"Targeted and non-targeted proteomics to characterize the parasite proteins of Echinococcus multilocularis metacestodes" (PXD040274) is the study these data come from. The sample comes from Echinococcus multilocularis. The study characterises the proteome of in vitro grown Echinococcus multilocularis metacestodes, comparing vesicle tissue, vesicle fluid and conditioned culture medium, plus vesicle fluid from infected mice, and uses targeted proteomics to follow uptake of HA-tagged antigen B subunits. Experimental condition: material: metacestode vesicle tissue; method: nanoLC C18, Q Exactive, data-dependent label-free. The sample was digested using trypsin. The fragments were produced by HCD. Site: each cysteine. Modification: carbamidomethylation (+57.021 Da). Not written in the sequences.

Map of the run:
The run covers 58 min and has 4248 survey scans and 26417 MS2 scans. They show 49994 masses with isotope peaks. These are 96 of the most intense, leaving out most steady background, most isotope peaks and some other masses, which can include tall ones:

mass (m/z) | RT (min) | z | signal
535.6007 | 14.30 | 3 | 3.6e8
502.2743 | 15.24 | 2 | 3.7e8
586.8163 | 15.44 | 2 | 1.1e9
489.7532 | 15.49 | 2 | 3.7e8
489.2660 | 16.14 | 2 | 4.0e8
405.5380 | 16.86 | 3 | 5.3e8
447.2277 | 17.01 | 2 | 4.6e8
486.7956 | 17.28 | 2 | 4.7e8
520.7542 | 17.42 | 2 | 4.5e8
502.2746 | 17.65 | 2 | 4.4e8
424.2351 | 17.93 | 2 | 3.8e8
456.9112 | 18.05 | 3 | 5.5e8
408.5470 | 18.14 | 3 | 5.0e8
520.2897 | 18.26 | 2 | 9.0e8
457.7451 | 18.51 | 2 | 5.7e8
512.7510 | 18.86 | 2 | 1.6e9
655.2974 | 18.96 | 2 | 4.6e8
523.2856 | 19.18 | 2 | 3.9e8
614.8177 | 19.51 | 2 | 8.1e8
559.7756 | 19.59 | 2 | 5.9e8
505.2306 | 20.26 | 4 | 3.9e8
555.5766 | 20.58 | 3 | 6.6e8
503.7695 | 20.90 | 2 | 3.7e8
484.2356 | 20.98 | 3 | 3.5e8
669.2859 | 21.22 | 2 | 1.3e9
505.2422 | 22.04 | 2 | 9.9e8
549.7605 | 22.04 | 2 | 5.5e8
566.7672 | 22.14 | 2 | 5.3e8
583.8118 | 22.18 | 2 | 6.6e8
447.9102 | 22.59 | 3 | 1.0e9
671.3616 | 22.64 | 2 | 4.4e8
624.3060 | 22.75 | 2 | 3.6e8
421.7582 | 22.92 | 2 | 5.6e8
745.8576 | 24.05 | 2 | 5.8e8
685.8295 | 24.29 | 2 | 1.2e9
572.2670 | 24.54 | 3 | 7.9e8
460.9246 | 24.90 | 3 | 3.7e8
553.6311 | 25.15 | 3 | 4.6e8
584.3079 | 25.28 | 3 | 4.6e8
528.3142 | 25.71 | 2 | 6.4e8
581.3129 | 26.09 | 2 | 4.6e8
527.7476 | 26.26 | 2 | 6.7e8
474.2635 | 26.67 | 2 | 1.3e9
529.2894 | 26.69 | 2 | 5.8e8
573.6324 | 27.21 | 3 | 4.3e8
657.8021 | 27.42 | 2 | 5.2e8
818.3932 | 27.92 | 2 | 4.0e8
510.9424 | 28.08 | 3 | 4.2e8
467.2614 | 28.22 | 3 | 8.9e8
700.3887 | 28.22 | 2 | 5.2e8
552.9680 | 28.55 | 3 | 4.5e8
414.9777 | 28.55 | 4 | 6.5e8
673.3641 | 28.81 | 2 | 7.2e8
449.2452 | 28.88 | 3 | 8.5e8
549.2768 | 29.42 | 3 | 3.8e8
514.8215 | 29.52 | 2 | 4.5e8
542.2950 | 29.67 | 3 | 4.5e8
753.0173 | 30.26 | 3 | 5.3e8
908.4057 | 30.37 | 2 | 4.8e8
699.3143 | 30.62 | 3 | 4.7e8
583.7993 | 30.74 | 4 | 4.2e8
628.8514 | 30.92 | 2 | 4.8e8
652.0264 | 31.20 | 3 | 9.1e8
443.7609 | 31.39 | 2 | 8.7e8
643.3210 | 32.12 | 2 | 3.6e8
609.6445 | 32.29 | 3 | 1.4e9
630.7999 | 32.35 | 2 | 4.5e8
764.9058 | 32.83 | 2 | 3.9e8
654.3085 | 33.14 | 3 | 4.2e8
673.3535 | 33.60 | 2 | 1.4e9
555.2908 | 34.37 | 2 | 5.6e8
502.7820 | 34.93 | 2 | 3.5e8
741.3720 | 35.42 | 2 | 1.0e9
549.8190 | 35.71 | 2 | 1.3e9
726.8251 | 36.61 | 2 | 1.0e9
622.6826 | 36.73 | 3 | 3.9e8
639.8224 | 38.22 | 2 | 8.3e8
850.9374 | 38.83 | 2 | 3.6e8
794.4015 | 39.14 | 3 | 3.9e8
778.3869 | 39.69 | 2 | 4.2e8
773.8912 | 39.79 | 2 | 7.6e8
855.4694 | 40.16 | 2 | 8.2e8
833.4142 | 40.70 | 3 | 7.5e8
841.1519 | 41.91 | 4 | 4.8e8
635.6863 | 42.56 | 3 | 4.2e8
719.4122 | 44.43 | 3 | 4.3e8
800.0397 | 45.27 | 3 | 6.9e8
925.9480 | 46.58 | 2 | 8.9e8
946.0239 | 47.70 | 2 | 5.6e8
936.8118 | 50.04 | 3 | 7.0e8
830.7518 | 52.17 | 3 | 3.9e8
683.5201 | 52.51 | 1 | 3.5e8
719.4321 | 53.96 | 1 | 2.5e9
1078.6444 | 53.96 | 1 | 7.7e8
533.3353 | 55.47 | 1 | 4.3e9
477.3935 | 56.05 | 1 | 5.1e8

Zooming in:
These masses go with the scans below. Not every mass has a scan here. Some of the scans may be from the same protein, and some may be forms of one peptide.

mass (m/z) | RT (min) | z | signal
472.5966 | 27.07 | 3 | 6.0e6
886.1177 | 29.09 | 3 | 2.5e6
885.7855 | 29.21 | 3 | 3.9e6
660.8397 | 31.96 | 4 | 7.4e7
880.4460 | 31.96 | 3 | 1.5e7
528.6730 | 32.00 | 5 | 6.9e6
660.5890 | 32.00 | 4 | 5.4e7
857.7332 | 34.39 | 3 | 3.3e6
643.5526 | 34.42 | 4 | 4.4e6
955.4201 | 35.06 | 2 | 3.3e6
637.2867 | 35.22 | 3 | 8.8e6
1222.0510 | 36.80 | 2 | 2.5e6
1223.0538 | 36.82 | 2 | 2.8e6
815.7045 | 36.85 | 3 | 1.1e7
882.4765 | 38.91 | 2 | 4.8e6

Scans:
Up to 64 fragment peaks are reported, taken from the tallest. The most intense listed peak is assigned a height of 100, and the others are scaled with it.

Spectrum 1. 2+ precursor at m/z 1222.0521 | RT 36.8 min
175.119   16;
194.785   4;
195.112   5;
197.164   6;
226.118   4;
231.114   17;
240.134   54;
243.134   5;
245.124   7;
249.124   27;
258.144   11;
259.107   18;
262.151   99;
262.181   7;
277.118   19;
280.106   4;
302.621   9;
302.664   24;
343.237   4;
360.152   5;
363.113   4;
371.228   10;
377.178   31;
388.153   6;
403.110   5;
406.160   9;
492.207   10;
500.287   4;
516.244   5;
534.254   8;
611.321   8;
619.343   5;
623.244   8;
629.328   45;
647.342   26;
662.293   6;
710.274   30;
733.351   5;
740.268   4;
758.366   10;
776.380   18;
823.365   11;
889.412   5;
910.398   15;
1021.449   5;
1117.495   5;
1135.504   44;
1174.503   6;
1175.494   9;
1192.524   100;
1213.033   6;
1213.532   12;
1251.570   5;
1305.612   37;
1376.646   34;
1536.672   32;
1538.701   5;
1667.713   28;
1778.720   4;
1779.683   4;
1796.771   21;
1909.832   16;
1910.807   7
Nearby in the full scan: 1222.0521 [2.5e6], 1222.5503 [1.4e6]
Best hit: EFEKLEMCALGPQSLSMDDSR 99%
Protein: Calpain A (EmuJ_000911200, A0A068Y9K5)
Explained peaks: 1192.524 [y11], 262.151 [y2], 240.134 [internal EK-H2O], 629.328 [b5-H2O], 1135.504 [y10], 1305.612 [y12], 1376.646 [y13], 1536.672 [y14], 377.178 [y3], 710.274 [y6], 1667.713 [y15], 249.124 [a2], 647.342 [b5], 1796.771 [y16], 277.118 [b2], 776.380 [b6], 259.107 [b2-H2O], 175.119 [y1], 1909.832 [y17], 910.398 [y8], 1213.532 [precursor-NH3++], 258.144 [internal EK], 823.365 [y7], 371.228 [internal EKL], 492.207 [y4], 758.366 [b6-H2O], 406.160 [b3], 1175.494 [y11-NH3], 623.244 [y5], 534.254 [b4], 245.124 [y2-NH3], 388.153 [b3-H2O], 1213.033 [precursor-H2O++], 1174.503 [y11-H2O], 1251.570 [b10], 243.134 [internal LE], 516.244 [b4-H2O], 360.152 [y3-NH3], 619.343 [a5], 889.412 [b7-H2O], 1117.495 [y10-H2O], 226.118 [internal PQ], 363.113 [internal MCA]

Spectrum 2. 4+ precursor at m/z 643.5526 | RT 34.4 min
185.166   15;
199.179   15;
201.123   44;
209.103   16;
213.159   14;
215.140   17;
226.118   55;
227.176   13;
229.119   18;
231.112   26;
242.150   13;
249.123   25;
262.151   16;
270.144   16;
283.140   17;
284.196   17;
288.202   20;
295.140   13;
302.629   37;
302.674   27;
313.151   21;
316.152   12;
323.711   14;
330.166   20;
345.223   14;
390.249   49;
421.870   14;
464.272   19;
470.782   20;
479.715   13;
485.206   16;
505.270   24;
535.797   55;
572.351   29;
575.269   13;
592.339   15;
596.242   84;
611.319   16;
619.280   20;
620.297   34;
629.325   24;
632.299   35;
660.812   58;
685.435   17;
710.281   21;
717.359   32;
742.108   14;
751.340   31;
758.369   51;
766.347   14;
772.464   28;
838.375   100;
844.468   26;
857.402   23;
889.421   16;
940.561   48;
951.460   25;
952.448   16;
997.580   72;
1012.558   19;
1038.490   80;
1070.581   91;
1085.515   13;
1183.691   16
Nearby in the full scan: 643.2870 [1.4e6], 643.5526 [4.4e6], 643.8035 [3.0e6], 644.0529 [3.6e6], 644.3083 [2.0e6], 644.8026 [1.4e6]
Compared with scan 1, the neutral mass is about 128.09 Da heavier. Moved by the same mass: scan 1's y2 to 390.249 (y3 here), y3 to 505.270 (y4 here), y4 to 620.297 (y5 here), y5 to 751.340 (y6 here), y6 to 838.375 (y7 here).
Best hit: EFEKLEMCALGPQSLSMDDSRK 90%
Protein: Calpain A (EmuJ_000911200, A0A068Y9K5)
Explained peaks: 838.375 [y7], 1038.490 [y9], 660.812 [y12++], 758.369 [b6-H2O], 390.249 [y3], 632.299 [y11++], 620.297 [y5], 717.359 [y13++], 751.340 [y6], 249.123 [a2], 951.460 [y8], 629.325 [b5-H2O], 505.270 [y4], 313.151 [internal PQS], 283.140 [internal GPQ], 889.421 [b7-H2O], 421.870 [y11+++], 295.140 [internal PQS-H2O], 575.269 [y10-NH3++], 242.150 [internal ALG]

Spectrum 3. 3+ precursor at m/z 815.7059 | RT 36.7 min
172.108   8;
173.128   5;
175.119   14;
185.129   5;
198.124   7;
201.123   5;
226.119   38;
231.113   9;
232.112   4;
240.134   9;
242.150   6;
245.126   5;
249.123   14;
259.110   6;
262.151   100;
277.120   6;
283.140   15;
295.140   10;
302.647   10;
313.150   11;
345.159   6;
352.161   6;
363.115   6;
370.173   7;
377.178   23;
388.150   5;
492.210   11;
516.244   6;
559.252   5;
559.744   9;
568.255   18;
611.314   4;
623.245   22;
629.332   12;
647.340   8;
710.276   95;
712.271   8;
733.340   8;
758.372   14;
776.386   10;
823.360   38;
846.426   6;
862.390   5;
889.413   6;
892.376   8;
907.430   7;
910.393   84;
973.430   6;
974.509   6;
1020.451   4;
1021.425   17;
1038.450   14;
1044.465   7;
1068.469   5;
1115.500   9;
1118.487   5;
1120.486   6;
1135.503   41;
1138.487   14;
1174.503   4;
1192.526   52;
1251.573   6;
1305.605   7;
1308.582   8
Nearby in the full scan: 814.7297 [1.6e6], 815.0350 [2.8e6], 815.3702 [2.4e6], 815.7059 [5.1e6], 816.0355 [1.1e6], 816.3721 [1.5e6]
Best hit: EFEKLEMCALGPQSLSMDDSR at M+2 99%
Protein: Calpain A (EmuJ_000911200, A0A068Y9K5)
Explained peaks: 262.151 [y2], 710.276 [y6], 910.393 [y8], 1192.526 [y11], 1135.503 [y10], 226.119 [internal PQ], 823.360 [y7], 377.178 [y3], 623.245 [y5], 568.255 [y10++], 1021.425 [y9-NH3], 283.140 [internal GPQ], 1038.450 [y9], 175.119 [y1], 758.372 [b6-H2O], 1138.487 [b9], 249.123 [a2], 629.332 [b5-H2O], 492.210 [y4], 313.150 [internal PQS], 295.140 [internal PQS-H2O], 776.386 [b6], 559.744 [y10-NH3++], 892.376 [y8-H2O], 647.340 [b5], 1305.605 [y12], 198.124 [internal PQ-CO], 907.430 [b7], 370.173 [internal GPQS], 516.244 [b4-H2O], 259.110 [b2-H2O], 277.120 [b2], 889.413 [b7-H2O], 1120.486 [b9-H2O], 1251.573 [b10], 345.159 [internal CAL], 363.115 [internal MCA], 242.150 [internal ALG], 388.150 [b3-H2O], 173.128 [internal SL-CO], 559.252 [y10-H2O++], 201.123 [internal SL], 185.129 [internal AL], 245.126 [y2-NH3], 1118.487 [y10-NH3]

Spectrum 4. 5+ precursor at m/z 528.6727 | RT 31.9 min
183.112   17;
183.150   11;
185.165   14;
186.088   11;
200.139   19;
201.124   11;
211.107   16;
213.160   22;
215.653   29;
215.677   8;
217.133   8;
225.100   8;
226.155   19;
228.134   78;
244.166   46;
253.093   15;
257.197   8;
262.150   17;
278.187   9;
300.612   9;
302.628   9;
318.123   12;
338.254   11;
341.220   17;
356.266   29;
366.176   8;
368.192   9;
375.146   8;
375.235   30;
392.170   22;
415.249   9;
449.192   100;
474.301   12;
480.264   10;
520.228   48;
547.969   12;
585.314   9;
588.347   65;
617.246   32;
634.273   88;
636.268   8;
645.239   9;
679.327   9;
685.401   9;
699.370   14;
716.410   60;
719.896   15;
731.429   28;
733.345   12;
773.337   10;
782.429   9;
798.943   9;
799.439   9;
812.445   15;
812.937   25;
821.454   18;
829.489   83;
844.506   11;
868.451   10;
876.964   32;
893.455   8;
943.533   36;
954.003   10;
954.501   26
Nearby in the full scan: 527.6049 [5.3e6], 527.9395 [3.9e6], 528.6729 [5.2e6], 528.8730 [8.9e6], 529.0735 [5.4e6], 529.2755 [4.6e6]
Best hit: KKVPFEMTIIHGGWQPGVNAGGCR 90%
Protein: Calpain A (EmuJ_000911200, A0A068Y9K5)
Explained peaks: 449.192 [y4], 634.273 [y6], 520.228 [y5], 617.246 [y6-NH3], 876.964 [b15++], 356.266 [b3], 812.937 [b14++], 392.170 [y3], 719.896 [b13++], 318.123 [y2-NH3], 733.345 [y7], 338.254 [b3-H2O], 186.088 [internal AGG], 480.264 [b13+++], 868.451 [b15-NH3++], 954.003 [b17++], 773.337 [y8-NH3], 368.192 [internal PGVN], 257.197 [b2], 225.100 [y4++], 375.146 [y3-NH3]

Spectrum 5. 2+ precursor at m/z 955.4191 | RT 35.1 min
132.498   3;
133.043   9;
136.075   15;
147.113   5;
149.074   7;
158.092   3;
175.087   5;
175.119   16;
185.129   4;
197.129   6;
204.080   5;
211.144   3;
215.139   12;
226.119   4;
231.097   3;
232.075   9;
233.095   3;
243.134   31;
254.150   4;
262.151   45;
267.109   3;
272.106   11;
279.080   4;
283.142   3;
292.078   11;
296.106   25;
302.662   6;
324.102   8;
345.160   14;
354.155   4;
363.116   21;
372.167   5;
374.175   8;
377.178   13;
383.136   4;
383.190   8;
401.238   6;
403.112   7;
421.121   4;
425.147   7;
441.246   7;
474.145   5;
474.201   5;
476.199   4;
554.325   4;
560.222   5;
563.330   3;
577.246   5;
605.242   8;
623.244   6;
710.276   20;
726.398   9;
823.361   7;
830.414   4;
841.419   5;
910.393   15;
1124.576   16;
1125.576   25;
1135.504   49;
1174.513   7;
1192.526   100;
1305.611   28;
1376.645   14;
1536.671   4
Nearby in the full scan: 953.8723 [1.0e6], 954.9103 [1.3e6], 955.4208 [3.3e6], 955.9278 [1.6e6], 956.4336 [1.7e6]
Against scan 1, the neutral mass is about 533.27 Da lighter. Recurring here: that scan's y6, y7, y8, y10, y11, y12, y13 and y14.
Best hit: LEMCALGPQSLSMDDSR 90%
Protein: Calpain A (EmuJ_000911200, A0A068Y9K5)
Explained peaks: 1192.526 [y11], 1135.504 [y10], 262.151 [y2], 243.134 [b2], 1305.611 [y12], 363.116 [internal MCA], 710.276 [y6], 175.119 [y1], 910.393 [y8], 345.160 [internal CAL], 1376.645 [y13], 377.178 [y3], 215.139 [a2], 292.078 [internal MC], 232.075 [internal CA], 133.043 [imm(C(cam))], 374.175 [b3], 605.242 [b5], 403.112 [internal EMC-H2O], 823.361 [y7], 1174.513 [y11-H2O], 623.244 [y5], 577.246 [a5], 204.080 [internal CA-CO], 1536.671 [y14], 226.119 [internal PQ], 421.121 [internal EMC], 476.199 [internal MCAL], 185.129 [internal AL], 158.092 [y1-NH3], 283.142 [internal GPQ]

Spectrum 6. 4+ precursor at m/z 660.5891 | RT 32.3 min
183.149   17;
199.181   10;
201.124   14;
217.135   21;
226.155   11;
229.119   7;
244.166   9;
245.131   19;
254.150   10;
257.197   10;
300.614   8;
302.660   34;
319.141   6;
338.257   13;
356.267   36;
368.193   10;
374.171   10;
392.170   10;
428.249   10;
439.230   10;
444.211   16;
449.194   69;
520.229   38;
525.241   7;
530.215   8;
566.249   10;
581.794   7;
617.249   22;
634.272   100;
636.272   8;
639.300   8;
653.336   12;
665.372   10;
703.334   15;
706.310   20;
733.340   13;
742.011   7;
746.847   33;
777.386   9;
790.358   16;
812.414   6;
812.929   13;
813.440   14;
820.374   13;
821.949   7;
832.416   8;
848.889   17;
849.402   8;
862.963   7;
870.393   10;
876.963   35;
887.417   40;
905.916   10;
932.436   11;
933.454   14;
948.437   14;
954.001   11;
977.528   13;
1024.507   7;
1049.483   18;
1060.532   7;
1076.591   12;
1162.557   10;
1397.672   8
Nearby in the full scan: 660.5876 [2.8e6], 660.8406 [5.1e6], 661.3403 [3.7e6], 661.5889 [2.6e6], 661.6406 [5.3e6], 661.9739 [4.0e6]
The same neutral mass as scan 4, in a different charge state and at about the same time. The peaks in common include that scan's b14++, b15++, b17++, y3, y4, y5, y6 and y7.
Best hit: KKVPFEMTIIHGGWQPGVNAGGCR 90%
Protein: Calpain A (EmuJ_000911200, A0A068Y9K5)
Explained peaks: 634.272 [y6], 449.194 [y4], 887.417 [y9], 520.229 [y5], 356.267 [b3], 876.963 [b15++], 617.249 [y6-NH3], 217.135 [internal PF-CO], 245.131 [internal PF], 444.211 [y9++], 790.358 [y8], 733.340 [y7], 812.929 [b14++], 338.257 [b3-H2O], 954.001 [b17++], 257.197 [b2], 439.230 [internal PGVNA], 374.171 [internal PFE], 392.170 [y3], 254.150 [internal PGV], 870.393 [y9-NH3], 368.193 [internal PGVN]

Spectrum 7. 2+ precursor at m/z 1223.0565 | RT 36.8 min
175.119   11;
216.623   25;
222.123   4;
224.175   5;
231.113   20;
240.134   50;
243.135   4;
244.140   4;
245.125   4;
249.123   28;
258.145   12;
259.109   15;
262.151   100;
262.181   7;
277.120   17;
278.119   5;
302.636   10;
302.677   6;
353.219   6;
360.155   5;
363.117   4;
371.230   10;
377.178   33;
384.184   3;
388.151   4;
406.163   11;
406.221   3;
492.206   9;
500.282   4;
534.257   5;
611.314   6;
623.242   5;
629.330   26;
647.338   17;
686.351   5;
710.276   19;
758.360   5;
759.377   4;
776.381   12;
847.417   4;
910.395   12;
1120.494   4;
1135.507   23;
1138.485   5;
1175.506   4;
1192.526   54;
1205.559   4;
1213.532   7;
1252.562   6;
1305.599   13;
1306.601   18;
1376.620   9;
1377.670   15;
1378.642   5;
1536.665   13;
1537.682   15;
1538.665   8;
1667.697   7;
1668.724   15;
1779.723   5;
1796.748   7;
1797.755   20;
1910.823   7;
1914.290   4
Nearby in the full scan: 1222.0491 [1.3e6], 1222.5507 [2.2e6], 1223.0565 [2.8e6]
Best hit: EFEKLEMCALGPQSLSMDDSR at M+2 99%
Protein: Calpain A (EmuJ_000911200, A0A068Y9K5)
Explained peaks: 262.151 [y2], 1192.526 [y11], 240.134 [internal EK-H2O], 377.178 [y3], 249.123 [a2], 629.330 [b5-H2O], 1135.507 [y10], 1797.755 [y16 13C], 710.276 [y6], 1306.601 [y12 13C], 277.120 [b2], 647.338 [b5], 1537.682 [y14 13C], 259.109 [b2-H2O], 1305.599 [y12], 1536.665 [y14], 910.395 [y8], 776.381 [b6], 258.145 [internal EK], 175.119 [y1], 406.163 [b3], 371.230 [internal EKL], 492.206 [y4], 1796.748 [y16], 1213.532 [precursor-NH3++], 1667.697 [y15], 353.219 [internal EKL-H2O], 623.242 [y5], 360.155 [y3-NH3], 534.257 [b4], 1779.723 [y16-NH3], 1138.485 [b9], 758.360 [b6-H2O], 244.140 [y2-H2O], 1120.494 [b9-H2O], 1175.506 [y11-NH3], 388.151 [b3-H2O], 243.135 [internal LE], 245.125 [y2-NH3], 363.117 [internal MCA]

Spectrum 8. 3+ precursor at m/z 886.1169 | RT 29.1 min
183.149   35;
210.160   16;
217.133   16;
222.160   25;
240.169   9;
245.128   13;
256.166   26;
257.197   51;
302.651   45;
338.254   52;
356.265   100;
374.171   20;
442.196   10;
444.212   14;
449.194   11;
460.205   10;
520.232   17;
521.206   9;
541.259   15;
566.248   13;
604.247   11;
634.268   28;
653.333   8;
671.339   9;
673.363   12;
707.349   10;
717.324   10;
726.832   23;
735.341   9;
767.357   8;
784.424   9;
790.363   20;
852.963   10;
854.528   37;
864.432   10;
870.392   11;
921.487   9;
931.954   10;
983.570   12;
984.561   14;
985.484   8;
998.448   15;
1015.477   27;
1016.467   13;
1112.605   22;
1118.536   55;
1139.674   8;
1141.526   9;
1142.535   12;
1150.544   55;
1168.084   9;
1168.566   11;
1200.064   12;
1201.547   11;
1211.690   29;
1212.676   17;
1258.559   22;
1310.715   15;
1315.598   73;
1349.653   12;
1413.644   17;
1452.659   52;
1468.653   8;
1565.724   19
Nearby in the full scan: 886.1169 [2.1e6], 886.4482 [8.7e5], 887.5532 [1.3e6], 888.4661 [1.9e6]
Best hit: KKVPFEM[Oxidation]TIIHGGWQPGVNAGGCR at M+1 99%
Protein: Calpain A (EmuJ_000911200, A0A068Y9K5)
Explained peaks: 356.265 [b3], 1315.598 [y13], 1150.544 [y21++], 1118.536 [y21-CH4SO++], 1452.659 [y14], 338.254 [b3-H2O], 257.197 [b2], 634.268 [y6], 1015.477 [y10], 726.832 [y14++], 1258.559 [y12], 790.363 [y8], 374.171 [internal PFE], 1565.724 [y15], 520.232 [y5], 217.133 [internal PF-CO], 998.448 [y10-NH3], 444.212 [y9++], 245.128 [internal PF], 1200.064 [y22++], 870.392 [y9-NH3], 1201.547 [y11], 449.194 [y4], 1141.526 [y21-H2O++], 735.341 [internal PFEM[Oxidation]TI], 521.206 [internal PFEM[Oxidation]], 240.169 [b2-NH3], 767.357 [y21+++]

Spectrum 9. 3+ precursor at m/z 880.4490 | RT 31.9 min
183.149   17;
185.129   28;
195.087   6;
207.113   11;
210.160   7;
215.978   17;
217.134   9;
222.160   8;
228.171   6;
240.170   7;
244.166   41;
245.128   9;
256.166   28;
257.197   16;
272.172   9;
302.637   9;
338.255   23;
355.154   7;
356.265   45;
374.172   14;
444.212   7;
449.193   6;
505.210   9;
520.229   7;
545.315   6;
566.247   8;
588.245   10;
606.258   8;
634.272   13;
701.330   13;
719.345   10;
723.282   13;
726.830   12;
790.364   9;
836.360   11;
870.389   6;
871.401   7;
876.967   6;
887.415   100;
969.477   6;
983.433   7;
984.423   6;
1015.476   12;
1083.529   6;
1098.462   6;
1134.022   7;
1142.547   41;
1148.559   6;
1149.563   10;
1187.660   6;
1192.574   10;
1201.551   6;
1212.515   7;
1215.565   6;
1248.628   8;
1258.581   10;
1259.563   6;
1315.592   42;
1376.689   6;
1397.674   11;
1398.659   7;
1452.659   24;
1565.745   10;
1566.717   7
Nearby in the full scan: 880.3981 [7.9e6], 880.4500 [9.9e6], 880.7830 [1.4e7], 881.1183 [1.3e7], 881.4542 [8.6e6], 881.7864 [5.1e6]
The same neutral mass as scan 4, at another charge and at about the same time. Shared peaks include that scan's b2, b3, b15++, y4, y5 and y6.
Best hit: KKVPFEMTIIHGGWQPGVNAGGCR 99%
Protein: Calpain A (EmuJ_000911200, A0A068Y9K5)
Explained peaks: 887.415 [y9], 356.265 [b3], 1315.592 [y13], 1142.547 [y21++], 1452.659 [y14], 338.255 [b3-H2O], 257.197 [b2], 374.172 [internal PFE], 634.272 [y6], 726.830 [y14++], 1015.476 [y10], 719.345 [internal PFEMTI], 1565.745 [y15], 1258.581 [y12], 505.210 [internal PFEM], 245.128 [internal PF], 790.364 [y8], 217.134 [internal PF-CO], 606.258 [internal PFEMT], 520.229 [y5], 1134.022 [y21-NH3++], 240.170 [b2-NH3], 444.212 [y9++], 195.087 [internal HG], 228.171 [internal KV], 449.193 [y4], 870.389 [y9-NH3], 876.967 [b15++], 1201.551 [y11]

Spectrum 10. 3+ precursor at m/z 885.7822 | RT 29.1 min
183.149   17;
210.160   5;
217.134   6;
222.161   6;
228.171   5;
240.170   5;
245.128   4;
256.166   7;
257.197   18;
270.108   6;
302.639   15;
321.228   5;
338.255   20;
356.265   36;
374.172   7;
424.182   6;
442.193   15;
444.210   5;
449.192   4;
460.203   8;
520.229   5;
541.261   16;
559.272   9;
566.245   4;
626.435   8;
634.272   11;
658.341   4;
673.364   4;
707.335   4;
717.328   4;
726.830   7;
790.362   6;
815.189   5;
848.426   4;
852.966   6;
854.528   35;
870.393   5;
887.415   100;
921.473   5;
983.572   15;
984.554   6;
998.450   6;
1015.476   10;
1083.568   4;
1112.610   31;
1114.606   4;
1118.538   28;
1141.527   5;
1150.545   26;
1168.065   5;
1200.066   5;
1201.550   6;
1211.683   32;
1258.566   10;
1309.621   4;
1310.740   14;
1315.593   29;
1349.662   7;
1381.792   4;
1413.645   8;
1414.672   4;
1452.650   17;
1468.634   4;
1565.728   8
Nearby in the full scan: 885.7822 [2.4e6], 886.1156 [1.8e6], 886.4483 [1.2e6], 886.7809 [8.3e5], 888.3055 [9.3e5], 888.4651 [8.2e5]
Compared with scan 6, the neutral mass is about 16.00 Da heavier. Recurring here: scan 6's b2, b3, y4, y5, y6, y8, y9 and y9++.
Best hit: KKVPFEM[Oxidation]TIIHGGWQPGVNAGGCR 99%
Protein: Calpain A (EmuJ_000911200, A0A068Y9K5)
Explained peaks: 887.415 [y9], 356.265 [b3], 1315.593 [y13], 1118.538 [y21-CH4SO++], 1150.545 [y21++], 338.255 [b3-H2O], 257.197 [b2], 1452.650 [y14], 634.272 [y6], 1015.476 [y10], 1258.566 [y12], 1565.728 [y15], 726.830 [y14++], 374.172 [internal PFE], 1201.550 [y11], 998.450 [y10-NH3], 790.362 [y8], 217.134 [internal PF-CO], 444.210 [y9++], 240.170 [b2-NH3], 1200.066 [y22++], 520.229 [y5], 228.171 [internal KV], 870.393 [y9-NH3], 1168.065 [y22-CH4SO++], 1141.527 [y21-H2O++], 449.192 [y4], 245.128 [internal PF]

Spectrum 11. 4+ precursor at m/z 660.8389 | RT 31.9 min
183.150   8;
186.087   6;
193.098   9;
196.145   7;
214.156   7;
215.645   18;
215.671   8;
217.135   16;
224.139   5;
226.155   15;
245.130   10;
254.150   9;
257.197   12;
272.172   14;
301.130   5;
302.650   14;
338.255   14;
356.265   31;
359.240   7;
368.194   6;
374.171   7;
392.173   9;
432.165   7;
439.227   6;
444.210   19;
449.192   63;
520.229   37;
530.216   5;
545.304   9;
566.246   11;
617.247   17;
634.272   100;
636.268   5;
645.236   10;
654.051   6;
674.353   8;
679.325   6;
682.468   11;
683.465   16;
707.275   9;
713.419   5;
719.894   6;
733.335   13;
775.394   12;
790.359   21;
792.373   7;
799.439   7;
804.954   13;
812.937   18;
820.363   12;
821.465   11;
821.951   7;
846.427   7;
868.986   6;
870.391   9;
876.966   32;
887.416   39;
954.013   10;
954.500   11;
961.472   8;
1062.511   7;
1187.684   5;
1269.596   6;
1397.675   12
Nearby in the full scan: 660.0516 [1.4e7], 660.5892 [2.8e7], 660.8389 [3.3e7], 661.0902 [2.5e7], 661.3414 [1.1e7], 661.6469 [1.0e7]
Best hit: KKVPFEMTIIHGGWQPGVNAGGCR at M+1 99%
Protein: Calpain A (EmuJ_000911200, A0A068Y9K5)
Explained peaks: 634.272 [y6], 449.192 [y4], 887.416 [y9], 520.229 [y5], 876.966 [b15++], 356.265 [b3], 790.359 [y8], 444.210 [y9++], 812.937 [b14++], 617.247 [y6-NH3], 217.135 [internal PF-CO], 338.255 [b3-H2O], 733.335 [y7], 257.197 [b2], 245.130 [internal PF], 254.150 [internal PGV], 870.391 [y9-NH3], 392.173 [y3], 432.165 [y4-NH3], 374.171 [internal PFE], 368.194 [internal PGVN], 439.227 [internal PGVNA], 186.087 [internal NA], 719.894 [b13++], 1187.684 [b10], 301.130 [internal GGW]

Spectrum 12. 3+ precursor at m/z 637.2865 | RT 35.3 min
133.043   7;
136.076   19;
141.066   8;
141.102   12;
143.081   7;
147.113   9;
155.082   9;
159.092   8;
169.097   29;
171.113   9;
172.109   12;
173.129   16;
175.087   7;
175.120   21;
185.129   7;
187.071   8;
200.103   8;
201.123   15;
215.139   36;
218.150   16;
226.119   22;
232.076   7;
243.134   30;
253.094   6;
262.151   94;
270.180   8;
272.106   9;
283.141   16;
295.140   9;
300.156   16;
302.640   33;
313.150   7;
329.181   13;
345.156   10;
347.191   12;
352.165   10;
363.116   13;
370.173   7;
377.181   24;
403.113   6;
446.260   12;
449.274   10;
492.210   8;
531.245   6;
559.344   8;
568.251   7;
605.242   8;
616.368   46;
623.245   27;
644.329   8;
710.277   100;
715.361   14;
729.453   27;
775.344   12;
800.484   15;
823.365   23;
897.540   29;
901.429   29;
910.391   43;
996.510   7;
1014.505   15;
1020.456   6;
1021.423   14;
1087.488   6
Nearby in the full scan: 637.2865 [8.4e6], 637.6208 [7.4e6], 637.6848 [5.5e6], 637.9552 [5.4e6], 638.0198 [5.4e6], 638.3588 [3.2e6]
Same neutral mass as scan 5, in a different charge state and at about the same time. Recurring here: scan 5's b5, y1, y2, y3, y5, y6, y7 and y8.
Best hit: LEMCALGPQSLSMDDSR 99%
Protein: Calpain A (EmuJ_000911200, A0A068Y9K5)
Explained peaks: 710.277 [y6], 262.151 [y2], 910.391 [y8], 215.139 [a2], 243.134 [b2], 623.245 [y5], 377.181 [y3], 823.365 [y7], 226.119 [internal PQ], 175.120 [y1], 283.141 [internal GPQ], 173.129 [internal SL-CO], 201.123 [internal SL], 1021.423 [y9-NH3], 329.181 [internal QSL], 363.116 [internal MCA], 775.344 [b7], 345.156 [internal CAL], 155.082 [internal GP], 171.113 [internal LG], 295.140 [internal PQS-H2O], 605.242 [b5], 492.210 [y4], 568.251 [y10++], 232.076 [internal CA], 185.129 [internal AL], 370.173 [internal GPQS], 313.150 [internal PQS], 133.043 [imm(C(cam))], 1020.456 [y9-H2O], 1087.488 [b10]
Looks chimeric with: ADIATDKADLPAIGLVEAK (3+, m/z 637.69): 147.113 [y1], 187.071 [b2], 218.150 [y2], 300.156 [b3], 347.191 [y3], 446.260 [y4], 559.344 [y5], 616.368 [y6], 715.361 [b7], 729.453 [y7], 800.484 [y8], 897.540 [y9], 901.429 [b9], 1014.505 [b10]

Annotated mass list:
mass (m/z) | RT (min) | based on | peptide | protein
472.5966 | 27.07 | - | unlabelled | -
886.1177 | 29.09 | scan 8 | KKVPFEM[Oxidation]TIIHGGWQPGVNAGGCR at M+1 | Calpain A (A0A068Y9K5)
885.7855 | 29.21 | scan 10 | KKVPFEM[Oxidation]TIIHGGWQPGVNAGGCR | Calpain A (A0A068Y9K5)
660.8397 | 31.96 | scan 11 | KKVPFEMTIIHGGWQPGVNAGGCR at M+1 | Calpain A (A0A068Y9K5)
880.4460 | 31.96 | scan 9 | KKVPFEMTIIHGGWQPGVNAGGCR | Calpain A (A0A068Y9K5)
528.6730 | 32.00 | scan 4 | KKVPFEMTIIHGGWQPGVNAGGCR | Calpain A (A0A068Y9K5)
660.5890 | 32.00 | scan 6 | KKVPFEMTIIHGGWQPGVNAGGCR | Calpain A (A0A068Y9K5)
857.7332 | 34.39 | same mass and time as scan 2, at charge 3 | EFEKLEMCALGPQSLSMDDSRK | Calpain A (A0A068Y9K5)
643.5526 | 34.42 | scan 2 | EFEKLEMCALGPQSLSMDDSRK | Calpain A (A0A068Y9K5)
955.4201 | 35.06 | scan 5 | LEMCALGPQSLSMDDSR | Calpain A (A0A068Y9K5)
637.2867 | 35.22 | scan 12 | LEMCALGPQSLSMDDSR | Calpain A (A0A068Y9K5)
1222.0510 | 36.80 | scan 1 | EFEKLEMCALGPQSLSMDDSR | Calpain A (A0A068Y9K5)
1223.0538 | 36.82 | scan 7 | EFEKLEMCALGPQSLSMDDSR at M+2 | Calpain A (A0A068Y9K5)
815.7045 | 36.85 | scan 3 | EFEKLEMCALGPQSLSMDDSR at M+2 | Calpain A (A0A068Y9K5)
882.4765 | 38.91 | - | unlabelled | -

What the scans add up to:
- Scans 1, 2, 3, 4, 5, 6, 7, 8, 9, 10, 11 and 12: 4 peptides of Calpain A (EmuJ_000911200, A0A068Y9K5). These scans cover residues 402-446 of its 822 residues.